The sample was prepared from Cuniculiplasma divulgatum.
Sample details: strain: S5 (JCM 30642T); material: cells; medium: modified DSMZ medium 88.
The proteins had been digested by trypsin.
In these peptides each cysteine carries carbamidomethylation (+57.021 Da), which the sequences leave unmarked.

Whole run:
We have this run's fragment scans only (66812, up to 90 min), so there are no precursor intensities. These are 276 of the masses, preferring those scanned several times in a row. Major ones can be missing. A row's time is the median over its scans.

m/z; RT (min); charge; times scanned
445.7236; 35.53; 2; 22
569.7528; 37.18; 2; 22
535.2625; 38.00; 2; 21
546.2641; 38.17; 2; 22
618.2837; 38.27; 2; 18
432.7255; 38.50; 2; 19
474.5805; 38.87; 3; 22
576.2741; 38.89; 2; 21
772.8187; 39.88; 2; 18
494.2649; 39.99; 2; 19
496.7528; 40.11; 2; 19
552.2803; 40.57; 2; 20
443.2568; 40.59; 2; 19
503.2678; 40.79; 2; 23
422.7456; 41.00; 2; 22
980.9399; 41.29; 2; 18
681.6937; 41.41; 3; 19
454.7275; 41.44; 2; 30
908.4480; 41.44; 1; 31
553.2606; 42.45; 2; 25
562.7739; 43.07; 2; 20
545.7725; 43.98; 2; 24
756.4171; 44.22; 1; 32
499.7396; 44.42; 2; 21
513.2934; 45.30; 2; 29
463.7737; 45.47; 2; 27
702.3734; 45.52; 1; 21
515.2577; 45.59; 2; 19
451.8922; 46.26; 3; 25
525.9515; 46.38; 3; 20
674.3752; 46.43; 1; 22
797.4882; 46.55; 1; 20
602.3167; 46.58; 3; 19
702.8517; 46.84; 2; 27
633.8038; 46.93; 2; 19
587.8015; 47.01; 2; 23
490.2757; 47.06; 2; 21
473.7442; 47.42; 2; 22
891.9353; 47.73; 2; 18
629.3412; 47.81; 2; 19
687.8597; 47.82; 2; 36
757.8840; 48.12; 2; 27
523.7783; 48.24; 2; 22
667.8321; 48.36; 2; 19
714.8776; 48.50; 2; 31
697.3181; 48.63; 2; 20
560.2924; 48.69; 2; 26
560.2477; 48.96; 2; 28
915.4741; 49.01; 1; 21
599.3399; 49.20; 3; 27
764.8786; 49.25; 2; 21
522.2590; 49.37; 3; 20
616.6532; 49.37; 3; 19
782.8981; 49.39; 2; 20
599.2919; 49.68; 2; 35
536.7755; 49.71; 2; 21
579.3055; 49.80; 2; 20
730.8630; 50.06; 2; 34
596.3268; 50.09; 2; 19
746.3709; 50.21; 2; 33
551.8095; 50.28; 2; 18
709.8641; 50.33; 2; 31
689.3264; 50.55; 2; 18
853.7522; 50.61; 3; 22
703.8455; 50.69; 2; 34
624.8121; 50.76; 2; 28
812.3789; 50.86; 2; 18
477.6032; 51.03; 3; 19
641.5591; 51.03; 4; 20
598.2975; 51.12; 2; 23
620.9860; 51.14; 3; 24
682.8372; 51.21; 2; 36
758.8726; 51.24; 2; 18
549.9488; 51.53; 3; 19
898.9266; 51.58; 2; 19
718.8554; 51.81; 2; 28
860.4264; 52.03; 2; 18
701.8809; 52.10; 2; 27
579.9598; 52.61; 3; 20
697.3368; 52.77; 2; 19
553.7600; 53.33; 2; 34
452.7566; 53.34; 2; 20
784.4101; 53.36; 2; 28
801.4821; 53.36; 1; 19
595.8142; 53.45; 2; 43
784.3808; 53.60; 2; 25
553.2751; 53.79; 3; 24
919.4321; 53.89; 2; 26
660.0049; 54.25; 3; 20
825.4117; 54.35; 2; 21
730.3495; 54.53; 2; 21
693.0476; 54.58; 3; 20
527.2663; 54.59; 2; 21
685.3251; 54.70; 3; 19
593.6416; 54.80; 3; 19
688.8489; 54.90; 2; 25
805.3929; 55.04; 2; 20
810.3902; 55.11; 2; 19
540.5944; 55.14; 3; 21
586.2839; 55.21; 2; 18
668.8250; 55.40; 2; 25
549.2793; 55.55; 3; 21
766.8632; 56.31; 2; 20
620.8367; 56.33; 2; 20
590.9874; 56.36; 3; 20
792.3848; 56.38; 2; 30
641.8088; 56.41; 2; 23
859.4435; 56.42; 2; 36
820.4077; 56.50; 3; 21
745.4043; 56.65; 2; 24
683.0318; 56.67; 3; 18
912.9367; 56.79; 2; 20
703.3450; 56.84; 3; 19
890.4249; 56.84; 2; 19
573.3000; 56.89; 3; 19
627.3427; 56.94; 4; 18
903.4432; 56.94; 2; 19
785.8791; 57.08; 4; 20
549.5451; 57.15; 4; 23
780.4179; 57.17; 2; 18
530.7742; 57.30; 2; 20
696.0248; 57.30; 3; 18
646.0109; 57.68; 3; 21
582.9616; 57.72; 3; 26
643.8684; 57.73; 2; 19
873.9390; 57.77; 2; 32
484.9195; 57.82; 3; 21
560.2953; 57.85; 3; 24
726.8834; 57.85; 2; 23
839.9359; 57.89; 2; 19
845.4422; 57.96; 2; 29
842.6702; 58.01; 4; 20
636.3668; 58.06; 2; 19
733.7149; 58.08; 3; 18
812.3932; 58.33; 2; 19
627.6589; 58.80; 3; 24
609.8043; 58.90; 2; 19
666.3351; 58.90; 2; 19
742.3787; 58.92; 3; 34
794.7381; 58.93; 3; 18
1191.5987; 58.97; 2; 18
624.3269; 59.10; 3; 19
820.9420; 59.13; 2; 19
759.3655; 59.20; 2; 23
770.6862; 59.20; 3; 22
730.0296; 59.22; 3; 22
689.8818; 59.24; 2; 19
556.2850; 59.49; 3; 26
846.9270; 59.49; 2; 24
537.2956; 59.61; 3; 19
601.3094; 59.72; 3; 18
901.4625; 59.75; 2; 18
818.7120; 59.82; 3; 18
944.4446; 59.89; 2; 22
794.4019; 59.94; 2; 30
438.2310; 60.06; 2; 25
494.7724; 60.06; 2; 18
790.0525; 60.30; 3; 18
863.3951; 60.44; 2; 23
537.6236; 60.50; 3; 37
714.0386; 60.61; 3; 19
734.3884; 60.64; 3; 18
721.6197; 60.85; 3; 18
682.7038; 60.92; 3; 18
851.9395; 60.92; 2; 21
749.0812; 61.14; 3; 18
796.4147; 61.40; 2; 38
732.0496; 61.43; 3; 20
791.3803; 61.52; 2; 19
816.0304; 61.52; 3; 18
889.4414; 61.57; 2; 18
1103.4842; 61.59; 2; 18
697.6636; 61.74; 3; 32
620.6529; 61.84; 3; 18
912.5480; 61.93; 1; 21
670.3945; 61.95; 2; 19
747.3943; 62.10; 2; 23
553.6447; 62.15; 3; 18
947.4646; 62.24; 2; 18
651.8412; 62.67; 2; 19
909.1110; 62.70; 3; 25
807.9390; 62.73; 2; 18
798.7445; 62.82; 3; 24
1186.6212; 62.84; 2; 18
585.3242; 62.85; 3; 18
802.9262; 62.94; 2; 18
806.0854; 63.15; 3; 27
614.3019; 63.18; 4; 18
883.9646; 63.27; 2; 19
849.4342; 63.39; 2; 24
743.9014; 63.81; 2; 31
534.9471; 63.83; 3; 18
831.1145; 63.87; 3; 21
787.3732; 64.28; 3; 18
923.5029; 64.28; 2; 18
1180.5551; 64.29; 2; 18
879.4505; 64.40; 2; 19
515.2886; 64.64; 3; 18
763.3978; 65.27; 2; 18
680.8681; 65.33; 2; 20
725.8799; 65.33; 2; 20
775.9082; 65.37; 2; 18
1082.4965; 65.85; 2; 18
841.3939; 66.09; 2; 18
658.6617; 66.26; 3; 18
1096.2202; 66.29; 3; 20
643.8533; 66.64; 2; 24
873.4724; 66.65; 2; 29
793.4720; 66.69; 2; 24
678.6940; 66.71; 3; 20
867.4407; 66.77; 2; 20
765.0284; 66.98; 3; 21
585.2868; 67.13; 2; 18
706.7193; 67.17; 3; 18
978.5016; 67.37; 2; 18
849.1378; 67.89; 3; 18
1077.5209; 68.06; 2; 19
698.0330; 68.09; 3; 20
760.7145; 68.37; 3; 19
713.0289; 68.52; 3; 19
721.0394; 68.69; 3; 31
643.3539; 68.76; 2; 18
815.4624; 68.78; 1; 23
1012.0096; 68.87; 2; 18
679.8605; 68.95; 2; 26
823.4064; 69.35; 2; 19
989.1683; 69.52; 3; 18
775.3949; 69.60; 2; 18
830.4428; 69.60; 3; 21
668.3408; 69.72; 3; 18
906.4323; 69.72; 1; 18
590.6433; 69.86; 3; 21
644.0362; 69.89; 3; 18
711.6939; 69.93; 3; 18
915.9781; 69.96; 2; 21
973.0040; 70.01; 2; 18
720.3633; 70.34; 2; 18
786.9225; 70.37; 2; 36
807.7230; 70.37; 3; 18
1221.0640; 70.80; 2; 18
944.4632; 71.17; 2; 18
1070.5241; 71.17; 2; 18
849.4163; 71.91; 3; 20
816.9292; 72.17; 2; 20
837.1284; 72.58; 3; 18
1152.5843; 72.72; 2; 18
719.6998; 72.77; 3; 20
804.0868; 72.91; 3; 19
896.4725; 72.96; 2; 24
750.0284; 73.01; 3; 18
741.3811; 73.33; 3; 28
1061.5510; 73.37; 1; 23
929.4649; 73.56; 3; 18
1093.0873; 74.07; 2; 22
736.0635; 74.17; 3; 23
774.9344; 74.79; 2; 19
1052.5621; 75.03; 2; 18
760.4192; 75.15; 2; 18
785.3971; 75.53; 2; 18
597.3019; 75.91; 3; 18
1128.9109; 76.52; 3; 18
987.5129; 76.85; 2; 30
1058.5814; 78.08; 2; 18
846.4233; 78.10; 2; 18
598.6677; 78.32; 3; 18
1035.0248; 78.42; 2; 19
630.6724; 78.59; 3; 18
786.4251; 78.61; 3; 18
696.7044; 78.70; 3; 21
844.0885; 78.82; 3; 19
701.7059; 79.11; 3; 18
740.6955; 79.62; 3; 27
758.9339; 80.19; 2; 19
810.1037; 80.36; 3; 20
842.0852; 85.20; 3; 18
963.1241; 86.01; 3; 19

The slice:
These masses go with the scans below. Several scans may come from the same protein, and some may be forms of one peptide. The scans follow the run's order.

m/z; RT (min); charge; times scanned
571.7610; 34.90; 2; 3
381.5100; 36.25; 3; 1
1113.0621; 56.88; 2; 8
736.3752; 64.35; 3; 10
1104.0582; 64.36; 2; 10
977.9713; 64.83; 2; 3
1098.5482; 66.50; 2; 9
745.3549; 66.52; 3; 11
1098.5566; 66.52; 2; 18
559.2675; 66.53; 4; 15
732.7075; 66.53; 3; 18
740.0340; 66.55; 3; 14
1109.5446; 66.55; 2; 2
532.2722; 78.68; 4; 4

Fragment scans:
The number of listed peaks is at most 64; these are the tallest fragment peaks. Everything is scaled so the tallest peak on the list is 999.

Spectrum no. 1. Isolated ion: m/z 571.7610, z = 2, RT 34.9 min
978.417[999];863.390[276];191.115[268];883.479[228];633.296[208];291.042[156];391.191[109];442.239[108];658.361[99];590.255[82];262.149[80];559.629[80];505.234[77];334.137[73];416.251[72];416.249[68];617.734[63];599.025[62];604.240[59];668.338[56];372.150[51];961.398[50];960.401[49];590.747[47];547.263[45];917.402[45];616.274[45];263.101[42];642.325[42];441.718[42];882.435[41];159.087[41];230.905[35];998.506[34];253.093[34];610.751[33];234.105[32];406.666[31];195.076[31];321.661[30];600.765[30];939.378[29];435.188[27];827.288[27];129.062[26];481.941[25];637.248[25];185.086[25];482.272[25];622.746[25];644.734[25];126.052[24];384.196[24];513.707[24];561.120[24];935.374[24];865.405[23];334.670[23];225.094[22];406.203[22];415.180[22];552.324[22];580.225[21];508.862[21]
Proposed peptide: EMDVDHPTAK, 85%
Peak identities: 416.251 [y(4)]; 668.338 [y(6) +DH]; 334.670 [y(6)^2]; 882.435 [y(8) +DV]; 441.718 [y(8)^2]; 865.405 [y(8)-NH3]; 978.417 [b(9)-H2O]

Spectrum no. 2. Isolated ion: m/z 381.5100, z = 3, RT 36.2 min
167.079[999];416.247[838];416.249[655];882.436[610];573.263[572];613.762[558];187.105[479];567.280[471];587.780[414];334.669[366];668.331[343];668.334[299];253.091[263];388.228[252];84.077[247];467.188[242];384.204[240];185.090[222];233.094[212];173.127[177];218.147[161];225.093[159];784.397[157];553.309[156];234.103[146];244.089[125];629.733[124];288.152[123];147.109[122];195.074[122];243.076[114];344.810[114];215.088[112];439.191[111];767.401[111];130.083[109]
The same neutral mass as scan 1, in a different charge state. Recurring here: that scan's y(4), y(6), y(6)^2 and y(8).
Proposed peptide: EMDVDHPTAK, 99%
Peak identities: 218.147 [y(2) +AK]; 416.249 [y(4) +PT]; 553.309 [y(5) +H]; 668.334 [y(6) +D]; 334.669 [y(6)^2]; 767.401 [y(7) +V]; 384.204 [y(7)^2]; 882.436 [y(8) +D]; 243.076 [b(2)-H2O]; 233.094 [a(2)]; 467.188 [internal DVDH]

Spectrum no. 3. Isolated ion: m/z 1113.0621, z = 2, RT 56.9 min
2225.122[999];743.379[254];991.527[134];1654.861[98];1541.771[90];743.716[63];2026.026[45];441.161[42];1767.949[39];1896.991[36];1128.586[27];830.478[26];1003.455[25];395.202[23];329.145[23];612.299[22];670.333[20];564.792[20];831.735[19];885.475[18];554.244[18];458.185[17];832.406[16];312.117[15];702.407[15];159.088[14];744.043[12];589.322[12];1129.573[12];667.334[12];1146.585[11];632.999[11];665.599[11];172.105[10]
Proposed peptide: QAEELLEQGVHPTVIAN(+0.98)GYR, 80%
Peak identities: 395.202 [y(3) +GYR]; 991.527 [y(9)]; 1128.586 [y(10) +H]; 564.792 [y(10)^2]; 1541.771 [y(14)]; 1654.861 [y(15) +L]; 1767.949 [y(16) +L]; 1896.991 [y(17) +E]; 2026.026 [y(18) +E]; 329.145 [b(3) +QAE]; 458.185 [b(4) +E]; 312.117 [b(3)-NH3]; 441.161 [b(4)-NH3]; 554.244 [b(5)-NH3]; 667.334 [b(6)-NH3]; 172.105 [a(2)]; 2225.122 [prec]

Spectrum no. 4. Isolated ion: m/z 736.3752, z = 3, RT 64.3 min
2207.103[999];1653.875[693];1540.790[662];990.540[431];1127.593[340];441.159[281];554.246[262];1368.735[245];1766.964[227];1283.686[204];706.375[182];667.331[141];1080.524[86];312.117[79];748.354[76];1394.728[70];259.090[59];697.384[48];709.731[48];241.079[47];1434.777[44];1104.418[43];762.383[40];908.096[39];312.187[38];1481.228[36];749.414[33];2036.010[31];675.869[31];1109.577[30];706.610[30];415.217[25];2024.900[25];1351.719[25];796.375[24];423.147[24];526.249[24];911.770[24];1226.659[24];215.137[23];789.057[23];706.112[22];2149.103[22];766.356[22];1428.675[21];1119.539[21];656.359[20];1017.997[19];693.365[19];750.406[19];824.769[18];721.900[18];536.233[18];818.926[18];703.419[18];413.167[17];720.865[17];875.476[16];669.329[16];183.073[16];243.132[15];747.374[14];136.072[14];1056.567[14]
Proposed peptide: (-17.03)-QAEELLEQGVHPTVIANGYR, 99%
Peak identities: 693.365 [y(6)]; 990.540 [y(9) +PTV]; 1127.593 [y(10) +H]; 1226.659 [y(11) +V]; 1283.686 [y(12) +G]; 706.375 [y(13)^2 +Q]; 1540.790 [y(14) +E]; 1653.875 [y(15) +L]; 1766.964 [y(16) +L]; 183.073 [b(2) +(-17.03)-QA]; 312.117 [b(3) +E]; 441.159 [b(4) +E]; 554.246 [b(5) +L]; 667.331 [b(6) +L]; 796.375 [b(7) +E]; 1080.524 [b(10) +QGV]; 875.476 [y(8)-H2O]; 1109.577 [y(10)-H2O]; 1394.728 [y(13)-NH3]; 762.383 [y(14)-NH3^2]; 818.926 [y(15)-NH3^2]; 423.147 [b(4)-H2O]; 536.233 [b(5)-H2O]; 413.167 [a(4)]; 526.249 [a(5)]; 2207.103 [prec]

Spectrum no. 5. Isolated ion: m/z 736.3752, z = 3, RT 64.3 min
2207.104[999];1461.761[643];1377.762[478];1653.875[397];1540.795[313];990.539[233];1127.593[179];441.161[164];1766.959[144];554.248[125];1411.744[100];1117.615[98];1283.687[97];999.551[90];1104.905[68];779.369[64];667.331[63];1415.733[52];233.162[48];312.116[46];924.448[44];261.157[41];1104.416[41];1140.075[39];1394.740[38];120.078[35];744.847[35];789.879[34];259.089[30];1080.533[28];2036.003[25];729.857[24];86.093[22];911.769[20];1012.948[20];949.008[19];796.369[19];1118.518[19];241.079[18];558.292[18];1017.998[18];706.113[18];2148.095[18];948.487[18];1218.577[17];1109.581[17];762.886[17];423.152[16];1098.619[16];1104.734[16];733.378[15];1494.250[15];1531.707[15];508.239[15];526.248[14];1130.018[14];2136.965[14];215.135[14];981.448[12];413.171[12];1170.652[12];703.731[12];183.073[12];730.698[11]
Same precursor as scan 4 and at about the same time. Recurring here: scan 4's b(7), b(10), y(9), y(10), y(12), y(14), y(15) and y(16).
Proposed peptide: (-17.03)-QAEELLEQGVHPTVIANGYR, 90%
Peak identities: 990.539 [y(9)]; 1127.593 [y(10) +H]; 1283.687 [y(12) +GV]; 1411.744 [y(13) +Q]; 1540.795 [y(14) +E]; 1653.875 [y(15) +L]; 1766.959 [y(16) +L]; 948.487 [y(17)^2 +E]; 312.116 [b(3) +(-17.03)-QAE]; 441.161 [b(4) +E]; 554.248 [b(5) +L]; 667.331 [b(6) +L]; 796.369 [b(7) +E]; 924.448 [b(8) +Q]; 981.448 [b(9) +G]; 1080.533 [b(10) +V]; 1109.581 [y(10)-H2O]; 1394.740 [y(13)-NH3]; 423.152 [b(4)-H2O]; 526.248 [a(5)]; 730.698 [prec-NH3^3]; 2207.104 [prec]; 86.093 [immonium L/I]

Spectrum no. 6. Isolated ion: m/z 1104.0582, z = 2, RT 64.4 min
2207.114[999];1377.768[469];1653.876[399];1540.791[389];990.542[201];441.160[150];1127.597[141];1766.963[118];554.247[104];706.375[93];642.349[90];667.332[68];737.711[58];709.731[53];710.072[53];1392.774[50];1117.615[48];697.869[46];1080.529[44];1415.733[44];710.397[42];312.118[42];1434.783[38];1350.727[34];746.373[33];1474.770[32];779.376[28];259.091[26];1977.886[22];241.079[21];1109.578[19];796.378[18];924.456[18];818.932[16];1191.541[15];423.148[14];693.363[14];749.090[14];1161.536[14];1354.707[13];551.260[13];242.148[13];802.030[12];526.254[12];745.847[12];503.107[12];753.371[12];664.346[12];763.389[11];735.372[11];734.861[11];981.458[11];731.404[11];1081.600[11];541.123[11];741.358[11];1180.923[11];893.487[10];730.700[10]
The same neutral mass as scan 4, at another charge and at about the same time. Shared peaks include that scan's b(10), y(6), y(9), y(10), y(13)^2, y(14), y(15) and y(16).
Proposed peptide: (-17.03)-QAEELLEQGVHPTVIANGYR, 99%
Peak identities: 693.363 [y(6)]; 893.487 [y(8) +TV]; 990.542 [y(9) +P]; 1127.597 [y(10) +H]; 642.349 [y(12)^2 +GV]; 706.375 [y(13)^2 +Q]; 1540.791 [y(14) +E]; 1653.876 [y(15) +L]; 1766.963 [y(16) +L]; 312.118 [b(3) +(-17.03)-QAE]; 441.160 [b(4) +E]; 554.247 [b(5) +L]; 667.332 [b(6) +L]; 796.378 [b(7) +E]; 981.458 [b(9) +QG]; 1080.529 [b(10) +V]; 1109.578 [y(10)-H2O]; 697.869 [y(13)-NH3^2]; 818.932 [y(15)-NH3^2]; 423.148 [b(4)-H2O]; 526.254 [a(5)]; 2207.114 [prec]

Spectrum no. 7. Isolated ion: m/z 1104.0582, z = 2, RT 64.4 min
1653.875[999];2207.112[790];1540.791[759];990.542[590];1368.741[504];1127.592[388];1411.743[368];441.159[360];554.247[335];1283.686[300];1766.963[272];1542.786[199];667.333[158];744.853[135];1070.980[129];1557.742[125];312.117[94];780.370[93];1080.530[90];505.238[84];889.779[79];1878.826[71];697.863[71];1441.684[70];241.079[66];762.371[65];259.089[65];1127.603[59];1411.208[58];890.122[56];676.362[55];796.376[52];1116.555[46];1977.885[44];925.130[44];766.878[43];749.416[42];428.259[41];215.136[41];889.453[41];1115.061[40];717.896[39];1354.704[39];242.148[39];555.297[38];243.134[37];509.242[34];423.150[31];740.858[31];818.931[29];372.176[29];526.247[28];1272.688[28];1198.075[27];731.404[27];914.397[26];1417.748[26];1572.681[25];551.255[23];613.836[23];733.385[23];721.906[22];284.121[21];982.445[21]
The same precursor as scan 6 and at about the same time. The peaks in common include that scan's b(6), b(7), b(10), y(9), y(10), y(14), y(15) and y(16).
Proposed peptide: (-17.03)-QAEELLEQGVHPTVIANGYR, 99%
Peak identities: 509.242 [y(4)]; 990.542 [y(9)]; 1127.592 [y(10) +H]; 613.836 [y(11)^2 +V]; 1283.686 [y(12) +G]; 1411.743 [y(13) +Q]; 1540.791 [y(14) +E]; 1653.875 [y(15) +L]; 1766.963 [y(16) +L]; 312.117 [b(3) +(-17.03)-QAE]; 441.159 [b(4) +E]; 554.247 [b(5) +L]; 667.333 [b(6) +L]; 796.376 [b(7) +E]; 1080.530 [b(10) +QGV]; 555.297 [y(10)-H2O^2]; 697.863 [y(13)-NH3^2]; 762.371 [y(14)-NH3^2]; 818.931 [y(15)-NH3^2]; 423.150 [b(4)-H2O]; 284.121 [a(3)]; 2207.112 [prec]; 243.134 [internal EL]; 372.176 [internal EEL]

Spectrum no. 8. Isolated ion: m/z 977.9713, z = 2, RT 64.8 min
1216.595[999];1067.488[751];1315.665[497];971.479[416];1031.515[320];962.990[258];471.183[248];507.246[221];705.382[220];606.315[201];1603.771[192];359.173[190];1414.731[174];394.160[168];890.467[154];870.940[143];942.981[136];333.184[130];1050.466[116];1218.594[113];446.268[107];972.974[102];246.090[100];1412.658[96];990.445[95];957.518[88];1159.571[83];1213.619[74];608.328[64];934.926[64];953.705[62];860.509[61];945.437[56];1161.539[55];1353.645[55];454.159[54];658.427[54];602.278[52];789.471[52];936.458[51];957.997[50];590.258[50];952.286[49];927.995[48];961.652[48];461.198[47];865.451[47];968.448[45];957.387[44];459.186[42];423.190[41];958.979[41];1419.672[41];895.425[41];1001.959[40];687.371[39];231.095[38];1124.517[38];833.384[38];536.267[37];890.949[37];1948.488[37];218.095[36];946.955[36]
Proposed peptide: SQDTAVGDGTTTSVVLAGEF, 50%
Peak identities: 423.190 [y(4)]; 536.267 [y(5) +L]; 1353.645 [y(14)]; 602.278 [b(6)]; 1419.672 [b(15)]; 1603.771 [b(17) +LA]

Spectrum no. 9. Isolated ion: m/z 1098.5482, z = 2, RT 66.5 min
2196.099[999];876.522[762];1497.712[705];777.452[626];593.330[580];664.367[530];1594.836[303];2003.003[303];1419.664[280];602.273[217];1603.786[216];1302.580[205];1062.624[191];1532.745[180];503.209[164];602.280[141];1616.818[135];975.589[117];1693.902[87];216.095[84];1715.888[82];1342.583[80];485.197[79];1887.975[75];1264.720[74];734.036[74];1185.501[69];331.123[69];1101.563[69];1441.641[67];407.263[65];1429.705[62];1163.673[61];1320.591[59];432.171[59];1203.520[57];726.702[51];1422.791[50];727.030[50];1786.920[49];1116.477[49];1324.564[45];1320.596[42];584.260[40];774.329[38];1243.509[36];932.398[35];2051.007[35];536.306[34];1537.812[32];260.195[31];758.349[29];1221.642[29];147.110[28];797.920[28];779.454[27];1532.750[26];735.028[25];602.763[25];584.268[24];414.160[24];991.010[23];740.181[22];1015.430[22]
Proposed peptide: SQDTAVGDGTTTSVVLAGEFLK, 99%
Peak identities: 260.195 [y(2) +LK]; 407.263 [y(3) +F]; 536.306 [y(4) +E]; 593.330 [y(5) +G]; 664.367 [y(6) +A]; 777.452 [y(7) +L]; 876.522 [y(8) +V]; 975.589 [y(9) +V]; 1062.624 [y(10) +S]; 1163.673 [y(11) +T]; 1264.720 [y(12) +T]; 1422.791 [y(14) +GT]; 1537.812 [y(15) +D]; 1594.836 [y(16) +G]; 797.920 [y(16)^2]; 1693.902 [y(17) +V]; 991.010 [y(20)^2 +DTA]; 216.095 [b(2) +SQ]; 331.123 [b(3) +D]; 432.171 [b(4) +T]; 503.209 [b(5) +A]; 602.280 [b(6) +V]; 774.329 [b(8) +GD]; 932.398 [b(10) +GT]; 1320.591 [b(14)]; 1419.664 [b(15) +V]; 1532.745 [b(16) +L]; 1603.786 [b(17) +A]; 414.160 [b(4)-H2O]; 485.197 [b(5)-H2O]; 584.268 [b(6)-H2O]; 1015.430 [b(11)-H2O]; 1116.477 [b(12)-H2O]; 1203.520 [b(13)-H2O]; 1302.580 [b(14)-H2O]; 2196.099 [prec]

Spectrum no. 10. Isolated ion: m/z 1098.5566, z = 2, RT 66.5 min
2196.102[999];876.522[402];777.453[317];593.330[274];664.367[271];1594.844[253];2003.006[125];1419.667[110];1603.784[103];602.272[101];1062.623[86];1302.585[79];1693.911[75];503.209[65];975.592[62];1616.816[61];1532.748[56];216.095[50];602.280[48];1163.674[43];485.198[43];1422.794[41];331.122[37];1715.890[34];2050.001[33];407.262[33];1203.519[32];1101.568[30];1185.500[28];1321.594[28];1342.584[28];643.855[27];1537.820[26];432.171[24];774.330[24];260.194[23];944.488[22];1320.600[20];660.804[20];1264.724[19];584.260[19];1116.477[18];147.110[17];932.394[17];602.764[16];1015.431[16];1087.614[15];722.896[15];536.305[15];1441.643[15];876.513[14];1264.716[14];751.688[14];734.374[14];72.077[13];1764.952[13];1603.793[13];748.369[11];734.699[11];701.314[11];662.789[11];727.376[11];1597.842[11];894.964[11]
Same precursor as scan 9 and at about the same time. Shared peaks include scan 9's y(9), y(10), y(11), y(12), y(14), y(15), y(16) and y(17).
Proposed peptide: SQDTAVGDGTTTSVVLAGEFLK, 99%
Peak identities: 147.110 [y(1) +K]; 260.194 [y(2) +L]; 407.262 [y(3) +F]; 536.305 [y(4) +E]; 593.330 [y(5) +G]; 664.367 [y(6) +A]; 777.453 [y(7) +L]; 876.522 [y(8) +V]; 975.592 [y(9) +V]; 1062.623 [y(10) +S]; 1163.674 [y(11) +T]; 1264.716 [y(12) +T]; 1422.794 [y(14) +GT]; 1537.820 [y(15) +D]; 1594.844 [y(16) +G]; 1693.911 [y(17) +V]; 1764.952 [y(18) +A]; 216.095 [b(2) +SQ]; 331.122 [b(3) +D]; 432.171 [b(4) +T]; 503.209 [b(5) +A]; 602.280 [b(6) +V]; 774.330 [b(8) +GD]; 932.394 [b(10) +GT]; 1320.600 [b(14)]; 1419.667 [b(15) +V]; 1532.748 [b(16) +L]; 1603.784 [b(17) +A]; 2050.001 [b(21)]; 485.198 [b(5)-H2O]; 584.260 [b(6)-H2O]; 1015.431 [b(11)-H2O]; 1116.477 [b(12)-H2O]; 1203.519 [b(13)-H2O]; 1302.585 [b(14)-H2O]; 2196.102 [prec]; 1321.594 [b(14)+i]

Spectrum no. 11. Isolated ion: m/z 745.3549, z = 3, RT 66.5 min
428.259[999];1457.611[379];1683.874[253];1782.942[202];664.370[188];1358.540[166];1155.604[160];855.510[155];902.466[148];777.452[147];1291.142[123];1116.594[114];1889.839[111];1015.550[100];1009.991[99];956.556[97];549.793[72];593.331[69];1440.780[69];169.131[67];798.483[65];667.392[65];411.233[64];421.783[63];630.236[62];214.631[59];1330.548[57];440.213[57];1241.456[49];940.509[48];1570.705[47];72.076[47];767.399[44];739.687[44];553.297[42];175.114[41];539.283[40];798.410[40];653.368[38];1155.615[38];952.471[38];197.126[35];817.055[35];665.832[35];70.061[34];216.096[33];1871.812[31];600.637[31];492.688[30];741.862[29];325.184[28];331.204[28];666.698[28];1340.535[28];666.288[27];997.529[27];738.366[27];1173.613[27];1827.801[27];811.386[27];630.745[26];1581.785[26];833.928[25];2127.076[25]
Proposed peptide: SQDTAVGDGTTTSVVLAGEFLK and a calcium ion in place of two protons (+37.947 Da), position not fixed by the fragments, 40%
Peak identities: 593.331 [y(5)]; 664.370 [y(6) +A]; 777.452 [y(7) +L]; 952.471 [y(19)^2]; 1009.991 [y(20)^2 +D]; 216.096 [b(2) +SQ]; 1358.540 [b(14)]; 1457.611 [b(15) +V]; 1570.705 [b(16) +L]; 1827.801 [b(19) +AGE]; 1241.456 [b(13)-H2O]; 1340.535 [b(14)-H2O]; 1330.548 [a(14)]; 739.687 [prec-NH3^3]

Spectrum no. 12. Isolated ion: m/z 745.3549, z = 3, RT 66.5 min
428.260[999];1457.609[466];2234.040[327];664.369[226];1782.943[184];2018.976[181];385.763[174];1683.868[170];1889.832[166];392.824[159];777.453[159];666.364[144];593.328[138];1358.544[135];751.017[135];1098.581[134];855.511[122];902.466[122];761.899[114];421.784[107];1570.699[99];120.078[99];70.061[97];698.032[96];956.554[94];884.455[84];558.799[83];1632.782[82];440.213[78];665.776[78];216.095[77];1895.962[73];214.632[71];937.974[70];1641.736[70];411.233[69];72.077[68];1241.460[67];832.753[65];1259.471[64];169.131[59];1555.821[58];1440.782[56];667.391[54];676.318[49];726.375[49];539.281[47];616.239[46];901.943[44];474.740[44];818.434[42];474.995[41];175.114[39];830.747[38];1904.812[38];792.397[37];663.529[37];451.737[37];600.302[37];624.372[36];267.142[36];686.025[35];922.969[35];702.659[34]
Proposed peptide: SQDTAVGDGTTTSVVLAGEFLK, carrying a calcium ion in place of two protons (+37.947 Da) at an undetermined site, 40%
Peak identities: 593.328 [y(5)]; 664.369 [y(6) +A]; 777.453 [y(7) +L]; 1632.782 [y(16)]; 901.943 [y(18)^2 +AV]; 2018.976 [y(20) +DT]; 216.095 [b(2) +SQ]; 1259.471 [b(13)]; 1358.544 [b(14) +V]; 1457.609 [b(15) +V]; 1570.699 [b(16) +L]; 1641.736 [b(17) +A]; 1241.460 [b(13)-H2O]

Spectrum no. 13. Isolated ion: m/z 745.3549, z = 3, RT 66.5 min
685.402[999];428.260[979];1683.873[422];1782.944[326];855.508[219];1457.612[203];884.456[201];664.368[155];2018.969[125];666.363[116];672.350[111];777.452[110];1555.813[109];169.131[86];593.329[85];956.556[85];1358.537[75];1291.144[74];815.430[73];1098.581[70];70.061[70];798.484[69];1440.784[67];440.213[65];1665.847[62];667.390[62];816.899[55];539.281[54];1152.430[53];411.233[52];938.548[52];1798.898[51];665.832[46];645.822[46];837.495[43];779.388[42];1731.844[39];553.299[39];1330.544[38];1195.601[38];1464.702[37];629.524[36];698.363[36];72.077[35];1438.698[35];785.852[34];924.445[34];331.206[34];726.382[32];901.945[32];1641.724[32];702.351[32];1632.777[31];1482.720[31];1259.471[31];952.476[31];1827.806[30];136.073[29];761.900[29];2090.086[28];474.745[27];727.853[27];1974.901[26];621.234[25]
Against scan 10, this peptide measures about 37.94 Da heavier. The peaks in common include scan 10's y(5), y(6) and y(7). Shifted by that mass: scan 10's b(14) to 1358.537, b(15) to 1457.612, b(17) to 1641.724, y(16) to 1632.777, y(17) to 1731.844.
Proposed peptide: SQDTAVGDGTTTSVVLAGEFLK + a potassium ion in place of a proton (+37.956 Da) (site open), 90%
Peak identities: 593.329 [y(5)]; 664.368 [y(6) +A]; 777.452 [y(7) +L]; 1632.777 [y(16)]; 816.899 [y(16)^2]; 1731.844 [y(17) +V]; 901.945 [y(18)^2 +A]; 952.476 [y(19)^2 +T]; 2018.969 [y(20) +D]; 1259.471 [b(13)]; 1358.537 [b(14) +V]; 1457.612 [b(15) +V]; 1641.724 [b(17) +LA]; 1827.806 [b(19) +GE]; 1974.901 [b(20) +F]; 779.388 [y(15)-H2O^2]; 1330.544 [a(14)]

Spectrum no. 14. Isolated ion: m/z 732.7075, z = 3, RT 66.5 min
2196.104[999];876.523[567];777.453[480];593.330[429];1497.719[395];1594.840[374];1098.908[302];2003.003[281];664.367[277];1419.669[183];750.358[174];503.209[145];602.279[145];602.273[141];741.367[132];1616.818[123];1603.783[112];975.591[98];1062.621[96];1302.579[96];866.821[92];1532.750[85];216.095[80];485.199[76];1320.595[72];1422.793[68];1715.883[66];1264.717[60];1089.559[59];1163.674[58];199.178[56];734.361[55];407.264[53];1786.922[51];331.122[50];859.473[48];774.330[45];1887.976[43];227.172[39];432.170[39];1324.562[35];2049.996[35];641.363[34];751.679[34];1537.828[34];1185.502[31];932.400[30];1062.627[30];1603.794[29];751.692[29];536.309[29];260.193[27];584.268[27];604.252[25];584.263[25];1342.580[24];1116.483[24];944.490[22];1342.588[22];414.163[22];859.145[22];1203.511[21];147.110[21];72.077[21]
The same neutral mass as scan 10, in a different charge state and at about the same time. Shared peaks include that scan's y(8), y(9), y(10), y(11), y(12), y(14), y(15) and y(16).
Proposed peptide: SQDTAVGDGTTTSVVLAGEFLK, 99%
Peak identities: 147.110 [y(1) +K]; 260.193 [y(2) +L]; 407.264 [y(3) +F]; 536.309 [y(4) +E]; 593.330 [y(5) +G]; 664.367 [y(6) +A]; 777.453 [y(7) +L]; 876.523 [y(8) +V]; 975.591 [y(9) +V]; 1062.621 [y(10) +S]; 1163.674 [y(11) +T]; 1264.717 [y(12) +T]; 1422.793 [y(14) +GT]; 1537.828 [y(15) +D]; 1594.840 [y(16) +G]; 216.095 [b(2) +SQ]; 331.122 [b(3) +D]; 432.170 [b(4) +T]; 503.209 [b(5) +A]; 602.279 [b(6) +V]; 774.330 [b(8) +GD]; 932.400 [b(10) +GT]; 1320.595 [b(14)]; 1419.669 [b(15) +V]; 1532.750 [b(16) +L]; 1603.783 [b(17) +A]; 2049.996 [b(21)]; 414.163 [b(4)-H2O]; 485.199 [b(5)-H2O]; 584.268 [b(6)-H2O]; 1116.483 [b(12)-H2O]; 1203.511 [b(13)-H2O]; 1302.579 [b(14)-H2O]; 2196.104 [prec]

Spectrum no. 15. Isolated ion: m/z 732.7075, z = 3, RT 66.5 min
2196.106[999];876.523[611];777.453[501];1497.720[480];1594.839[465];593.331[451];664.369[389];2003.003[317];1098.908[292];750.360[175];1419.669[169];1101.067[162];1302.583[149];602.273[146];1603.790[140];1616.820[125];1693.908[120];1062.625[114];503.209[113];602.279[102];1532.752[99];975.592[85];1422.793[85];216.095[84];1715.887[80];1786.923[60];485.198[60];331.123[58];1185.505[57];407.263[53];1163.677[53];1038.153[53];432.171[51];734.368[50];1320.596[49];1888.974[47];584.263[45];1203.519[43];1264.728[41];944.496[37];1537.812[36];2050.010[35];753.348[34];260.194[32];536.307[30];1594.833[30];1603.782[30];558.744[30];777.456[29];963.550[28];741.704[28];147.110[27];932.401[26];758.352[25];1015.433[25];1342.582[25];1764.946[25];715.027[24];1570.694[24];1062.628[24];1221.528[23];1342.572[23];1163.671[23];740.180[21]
Same precursor as scan 14 and at about the same time. Recurring here: that scan's y(8), y(9), y(10), y(11), y(12), y(14), y(15) and y(16).
Proposed peptide: SQDTAVGDGTTTSVVLAGEFLK, 99%
Peak identities: 147.110 [y(1) +K]; 260.194 [y(2) +L]; 407.263 [y(3) +F]; 536.307 [y(4) +E]; 593.331 [y(5) +G]; 664.369 [y(6) +A]; 777.453 [y(7) +L]; 876.523 [y(8) +V]; 975.592 [y(9) +V]; 1062.625 [y(10) +S]; 1163.671 [y(11) +T]; 1264.728 [y(12) +T]; 1422.793 [y(14) +GT]; 1537.812 [y(15) +D]; 1594.833 [y(16) +G]; 1693.908 [y(17) +V]; 1764.946 [y(18) +A]; 216.095 [b(2) +SQ]; 331.123 [b(3) +D]; 432.171 [b(4) +T]; 503.209 [b(5) +A]; 602.279 [b(6) +V]; 932.401 [b(10)]; 1221.528 [b(13) +TTS]; 1320.596 [b(14) +V]; 1419.669 [b(15) +V]; 1532.752 [b(16) +L]; 1603.782 [b(17) +A]; 2050.010 [b(21)]; 485.198 [b(5)-H2O]; 584.263 [b(6)-H2O]; 1015.433 [b(11)-H2O]; 1203.519 [b(13)-H2O]; 1302.583 [b(14)-H2O]; 2196.106 [prec]

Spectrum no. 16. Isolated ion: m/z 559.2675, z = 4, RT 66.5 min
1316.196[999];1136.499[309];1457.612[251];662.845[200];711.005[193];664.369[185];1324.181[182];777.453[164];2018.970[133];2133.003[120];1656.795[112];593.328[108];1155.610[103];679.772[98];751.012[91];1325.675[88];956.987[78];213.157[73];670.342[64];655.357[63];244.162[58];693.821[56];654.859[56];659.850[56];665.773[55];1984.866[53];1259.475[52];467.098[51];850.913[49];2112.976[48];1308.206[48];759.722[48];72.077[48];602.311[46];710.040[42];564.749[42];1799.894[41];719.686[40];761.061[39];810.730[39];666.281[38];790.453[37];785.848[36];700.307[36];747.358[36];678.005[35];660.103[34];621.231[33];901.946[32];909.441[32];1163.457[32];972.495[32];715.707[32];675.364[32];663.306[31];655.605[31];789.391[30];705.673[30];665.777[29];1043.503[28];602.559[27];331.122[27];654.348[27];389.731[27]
Proposed peptide: SQDTAVGDGTTTSVVLAGEFLK and a calcium ion in place of two protons (+37.947 Da), position not fixed by the fragments, 40%
Peak identities: 593.328 [y(5)]; 664.369 [y(6) +A]; 777.453 [y(7) +L]; 901.946 [y(18)^2]; 2018.970 [y(20) +DT]; 331.122 [b(3) +SQD]; 1259.475 [b(13)]; 1457.612 [b(15) +VV]

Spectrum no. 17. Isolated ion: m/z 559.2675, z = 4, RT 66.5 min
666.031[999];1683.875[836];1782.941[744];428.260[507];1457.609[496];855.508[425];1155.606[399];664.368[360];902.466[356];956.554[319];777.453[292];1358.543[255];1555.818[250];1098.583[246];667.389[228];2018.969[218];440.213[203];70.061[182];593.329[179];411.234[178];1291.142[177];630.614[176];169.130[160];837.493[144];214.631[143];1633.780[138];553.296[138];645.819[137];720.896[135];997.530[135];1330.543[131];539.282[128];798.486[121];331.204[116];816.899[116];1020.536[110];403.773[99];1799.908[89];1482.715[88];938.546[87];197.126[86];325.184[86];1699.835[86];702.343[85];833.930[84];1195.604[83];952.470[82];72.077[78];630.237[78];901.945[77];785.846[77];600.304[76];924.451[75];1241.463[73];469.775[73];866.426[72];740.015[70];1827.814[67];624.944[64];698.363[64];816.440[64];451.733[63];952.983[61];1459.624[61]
Proposed peptide: SQDTAVGDGTTTSVVLAGEFLK with a calcium ion in place of two protons (+37.947 Da); the site is not settled, 40%
Peak identities: 593.329 [y(5)]; 664.368 [y(6) +A]; 777.453 [y(7) +L]; 816.899 [y(16)^2]; 866.426 [y(17)^2 +V]; 901.945 [y(18)^2 +A]; 952.470 [y(19)^2 +T]; 2018.969 [y(20) +D]; 1358.543 [b(14)]; 1457.609 [b(15) +V]; 1827.814 [b(19)]; 1241.463 [b(13)-H2O]; 1330.543 [a(14)]

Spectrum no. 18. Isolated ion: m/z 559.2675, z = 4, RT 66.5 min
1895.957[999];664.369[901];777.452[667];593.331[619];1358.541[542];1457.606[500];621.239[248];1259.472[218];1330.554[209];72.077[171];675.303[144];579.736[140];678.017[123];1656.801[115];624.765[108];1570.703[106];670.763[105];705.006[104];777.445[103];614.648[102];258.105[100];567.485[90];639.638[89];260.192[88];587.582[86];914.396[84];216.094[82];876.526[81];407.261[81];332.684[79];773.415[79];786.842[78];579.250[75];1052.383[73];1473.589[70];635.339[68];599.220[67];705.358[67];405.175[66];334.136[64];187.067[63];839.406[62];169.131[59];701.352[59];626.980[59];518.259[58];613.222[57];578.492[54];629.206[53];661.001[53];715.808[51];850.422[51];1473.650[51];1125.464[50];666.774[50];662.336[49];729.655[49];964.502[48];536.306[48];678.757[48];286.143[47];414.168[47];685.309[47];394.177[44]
Proposed peptide: SQDTAVGDGTTTSVVLAGEFLK with a calcium ion in place of two protons (+37.947 Da); the site is not settled, 40%
Peak identities: 260.192 [y(2) +LK]; 407.261 [y(3) +F]; 536.306 [y(4) +E]; 593.331 [y(5) +G]; 664.369 [y(6) +A]; 332.684 [y(6)^2]; 777.452 [y(7) +L]; 876.526 [y(8) +V]; 216.094 [b(2) +SQ]; 1259.472 [b(13)]; 1358.541 [b(14) +V]; 1457.606 [b(15) +V]; 1570.703 [b(16) +L]; 1330.554 [a(14)]; 405.175 [internal AGEF]

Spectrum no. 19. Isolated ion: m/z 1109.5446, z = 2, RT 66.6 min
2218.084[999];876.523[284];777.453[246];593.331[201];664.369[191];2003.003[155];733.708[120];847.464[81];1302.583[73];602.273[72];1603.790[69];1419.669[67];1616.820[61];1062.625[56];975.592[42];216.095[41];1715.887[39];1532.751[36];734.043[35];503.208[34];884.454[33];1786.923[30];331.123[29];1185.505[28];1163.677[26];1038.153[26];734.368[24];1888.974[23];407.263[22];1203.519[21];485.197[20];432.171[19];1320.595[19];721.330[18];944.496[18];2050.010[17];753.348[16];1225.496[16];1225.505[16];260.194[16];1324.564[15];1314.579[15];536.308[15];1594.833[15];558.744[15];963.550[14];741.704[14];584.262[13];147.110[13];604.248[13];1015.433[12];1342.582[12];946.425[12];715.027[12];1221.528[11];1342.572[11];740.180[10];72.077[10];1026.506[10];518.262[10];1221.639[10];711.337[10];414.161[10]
Compared with scan 14, this peptide measures about 21.97 Da heavier. The peaks in common include that scan's y(4), y(5), y(6), y(7), y(8), y(9), y(10) and y(11). Moved by the same mass: that scan's b(14) to 1342.572, y(16) to 1616.820.
Proposed peptide: SQDTAVGDGTTTSVVLAGEFLK with a sodium ion in place of a proton (+21.982 Da); the site is not settled, 90%
Peak identities: 147.110 [y(1) +K]; 260.194 [y(2) +L]; 407.263 [y(3) +F]; 536.308 [y(4) +E]; 593.331 [y(5) +G]; 664.369 [y(6) +A]; 777.453 [y(7) +L]; 876.523 [y(8) +V]; 975.592 [y(9) +V]; 1062.625 [y(10) +S]; 1163.677 [y(11) +T]; 1616.820 [y(16)]; 1715.887 [y(17) +V]; 1786.923 [y(18) +A]; 944.496 [y(19)^2 +T]; 2003.003 [y(20) +D]; 216.095 [b(2) +SQ]; 331.123 [b(3) +D]; 432.171 [b(4) +T]; 503.208 [b(5) +A]; 602.273 [b(6) +V]; 1342.572 [b(14)]; 414.161 [b(4)-H2O]; 485.197 [b(5)-H2O]; 584.262 [b(6)-H2O]; 1225.496 [b(13)-H2O]; 1324.564 [b(14)-H2O]; 1314.579 [a(14)]; 2218.084 [prec]

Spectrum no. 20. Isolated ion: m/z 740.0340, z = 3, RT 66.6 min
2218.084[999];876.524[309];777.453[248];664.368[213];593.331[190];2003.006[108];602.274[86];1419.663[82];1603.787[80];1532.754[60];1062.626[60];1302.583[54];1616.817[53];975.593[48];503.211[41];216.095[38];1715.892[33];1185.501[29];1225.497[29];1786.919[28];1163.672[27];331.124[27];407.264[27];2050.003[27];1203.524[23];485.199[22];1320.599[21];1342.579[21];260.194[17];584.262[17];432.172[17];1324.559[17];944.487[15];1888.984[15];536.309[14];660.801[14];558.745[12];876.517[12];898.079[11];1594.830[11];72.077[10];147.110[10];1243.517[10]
Proposed peptide: unidentified

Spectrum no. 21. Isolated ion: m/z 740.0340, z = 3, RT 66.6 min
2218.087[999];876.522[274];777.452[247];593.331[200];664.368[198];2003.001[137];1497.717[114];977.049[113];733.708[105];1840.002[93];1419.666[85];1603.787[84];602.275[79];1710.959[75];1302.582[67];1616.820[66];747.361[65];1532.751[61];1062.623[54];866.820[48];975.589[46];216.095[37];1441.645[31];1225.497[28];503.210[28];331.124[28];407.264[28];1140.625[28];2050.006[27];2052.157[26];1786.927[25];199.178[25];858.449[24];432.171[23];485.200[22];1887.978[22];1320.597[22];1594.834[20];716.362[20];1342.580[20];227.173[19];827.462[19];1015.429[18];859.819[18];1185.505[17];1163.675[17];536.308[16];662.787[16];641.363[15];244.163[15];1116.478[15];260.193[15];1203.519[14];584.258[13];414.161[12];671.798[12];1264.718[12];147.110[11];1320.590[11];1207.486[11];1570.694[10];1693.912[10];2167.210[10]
Same neutral mass as scan 19, in a different charge state and at about the same time. The peaks in common include scan 19's y(7), y(8), y(9), y(10), y(11), y(16), y(18) and y(20).
Proposed peptide: SQDTAVGDGTTTSVVLAGEFLK with a sodium ion in place of a proton (+21.982 Da) (unlocalised), 90%
Peak identities: 147.110 [y(1) +K]; 260.193 [y(2) +L]; 407.264 [y(3) +F]; 536.308 [y(4) +E]; 593.331 [y(5) +G]; 664.368 [y(6) +A]; 777.452 [y(7) +L]; 876.522 [y(8) +V]; 975.589 [y(9) +V]; 1062.623 [y(10) +S]; 1163.675 [y(11) +T]; 1264.718 [y(12) +T]; 1616.820 [y(16)]; 858.449 [y(17)^2 +V]; 1786.927 [y(18) +A]; 1887.978 [y(19) +T]; 2003.001 [y(20) +D]; 216.095 [b(2) +SQ]; 331.124 [b(3) +D]; 432.171 [b(4) +T]; 503.210 [b(5) +A]; 602.275 [b(6) +V]; 1342.580 [b(14)]; 1441.645 [b(15) +V]; 414.161 [b(4)-H2O]; 485.200 [b(5)-H2O]; 1225.497 [b(13)-H2O]; 2218.087 [prec]

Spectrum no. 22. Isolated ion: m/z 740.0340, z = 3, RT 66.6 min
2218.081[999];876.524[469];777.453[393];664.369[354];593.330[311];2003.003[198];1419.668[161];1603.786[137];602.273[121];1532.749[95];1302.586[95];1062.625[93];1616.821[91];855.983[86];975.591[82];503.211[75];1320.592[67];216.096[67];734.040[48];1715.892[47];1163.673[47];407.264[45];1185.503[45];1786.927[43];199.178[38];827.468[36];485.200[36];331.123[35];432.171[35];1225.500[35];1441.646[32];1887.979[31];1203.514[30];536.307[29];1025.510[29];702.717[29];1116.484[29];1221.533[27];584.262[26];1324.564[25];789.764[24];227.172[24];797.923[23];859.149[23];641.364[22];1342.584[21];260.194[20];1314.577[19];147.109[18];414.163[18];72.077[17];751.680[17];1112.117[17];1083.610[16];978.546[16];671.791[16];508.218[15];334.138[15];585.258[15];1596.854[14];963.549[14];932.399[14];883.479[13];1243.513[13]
Same precursor as scan 21 and at about the same time. Recurring here: scan 21's y(8), y(9), y(10), y(11), y(16), y(18), y(19) and y(20).
Proposed peptide: SQDTAVGDGTTTSVVLAGEFLK, carrying a sodium ion in place of a proton (+21.982 Da) at an undetermined site, 90%
Peak identities: 260.194 [y(2) +LK]; 407.264 [y(3) +F]; 536.307 [y(4) +E]; 593.330 [y(5) +G]; 664.369 [y(6) +A]; 777.453 [y(7) +L]; 876.524 [y(8) +V]; 975.591 [y(9) +V]; 1062.625 [y(10) +S]; 1163.673 [y(11) +T]; 1616.821 [y(16)]; 1715.892 [y(17) +V]; 1786.927 [y(18) +A]; 1887.979 [y(19) +T]; 2003.003 [y(20) +D]; 216.096 [b(2) +SQ]; 331.123 [b(3) +D]; 432.171 [b(4) +T]; 503.211 [b(5) +A]; 602.273 [b(6) +V]; 1243.513 [b(13)]; 1342.584 [b(14) +V]; 1441.646 [b(15) +V]; 414.163 [b(4)-H2O]; 485.200 [b(5)-H2O]; 585.258 [b(6)-NH3]; 1225.500 [b(13)-H2O]; 1324.564 [b(14)-H2O]; 1314.577 [a(14)]; 734.040 [prec-H2O^3]; 2218.081 [prec]; 334.138 [internal GEF]

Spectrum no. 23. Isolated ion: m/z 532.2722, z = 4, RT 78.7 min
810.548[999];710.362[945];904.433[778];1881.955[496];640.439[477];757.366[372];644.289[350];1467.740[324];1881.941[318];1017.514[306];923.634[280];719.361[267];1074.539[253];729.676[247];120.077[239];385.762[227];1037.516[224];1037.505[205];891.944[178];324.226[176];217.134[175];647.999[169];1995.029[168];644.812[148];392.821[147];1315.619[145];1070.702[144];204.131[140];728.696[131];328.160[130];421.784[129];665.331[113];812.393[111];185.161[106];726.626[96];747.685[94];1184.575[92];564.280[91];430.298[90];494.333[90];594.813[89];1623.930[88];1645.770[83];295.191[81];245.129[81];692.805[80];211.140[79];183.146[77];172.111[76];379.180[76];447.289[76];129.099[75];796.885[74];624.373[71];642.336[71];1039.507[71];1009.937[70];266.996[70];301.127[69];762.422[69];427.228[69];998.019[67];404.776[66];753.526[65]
Proposed peptide: none found

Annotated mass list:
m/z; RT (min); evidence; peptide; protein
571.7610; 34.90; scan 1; EMDVDHPTAK; Thermosome subunit alpha (A0A1N5VEY8)
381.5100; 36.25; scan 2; EMDVDHPTAK; Thermosome subunit alpha (A0A1N5VEY8)
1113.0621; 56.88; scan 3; QAEELLEQGVHPTVIAN(+0.98)GYR (uncertain); Thermosome subunit alpha (A0A1N5VEY8), if the peptide is right
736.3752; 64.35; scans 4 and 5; (-17.03)-QAEELLEQGVHPTVIANGYR; Thermosome subunit alpha (A0A1N5VEY8)
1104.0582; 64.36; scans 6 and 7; (-17.03)-QAEELLEQGVHPTVIANGYR; Thermosome subunit alpha (A0A1N5VEY8)
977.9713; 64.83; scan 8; SQDTAVGDGTTTSVVLAGEF (only a guess); Thermosome subunit alpha (A0A1N5VEY8), if the peptide is right
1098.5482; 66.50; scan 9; SQDTAVGDGTTTSVVLAGEFLK; Thermosome subunit alpha (A0A1N5VEY8)
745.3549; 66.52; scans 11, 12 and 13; SQDTAVGDGTTTSVVLAGEFLK with a potassium ion in place of a proton (+37.956 Da) (unlocalised); Thermosome subunit alpha (A0A1N5VEY8)
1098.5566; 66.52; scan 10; SQDTAVGDGTTTSVVLAGEFLK; Thermosome subunit alpha (A0A1N5VEY8)
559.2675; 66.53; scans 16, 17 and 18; SQDTAVGDGTTTSVVLAGEFLK and a calcium ion in place of two protons (+37.947 Da), position not fixed by the fragments (only a guess); Thermosome subunit alpha (A0A1N5VEY8), if the peptide is right
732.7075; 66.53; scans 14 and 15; SQDTAVGDGTTTSVVLAGEFLK; Thermosome subunit alpha (A0A1N5VEY8)
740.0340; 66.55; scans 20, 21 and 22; SQDTAVGDGTTTSVVLAGEFLK with a sodium ion in place of a proton (+21.982 Da) (unlocalised); Thermosome subunit alpha (A0A1N5VEY8)
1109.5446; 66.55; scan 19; SQDTAVGDGTTTSVVLAGEFLK and a sodium ion in place of a proton (+21.982 Da), position not fixed by the fragments; Thermosome subunit alpha (A0A1N5VEY8)
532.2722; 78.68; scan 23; not assigned; -

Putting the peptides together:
- Scans 1, 2, 4, 5, 6, 7, 9, 10, 13, 14, 15, 19, 21 and 22: 3 peptides of Thermosome subunit alpha (CPM_1359, A0A1N5VEY8). These scans cover residues 70-79 and 87-128 of its 546 residues. Scans 3, 8, 11, 12, 16, 17 and 18 may belong here too.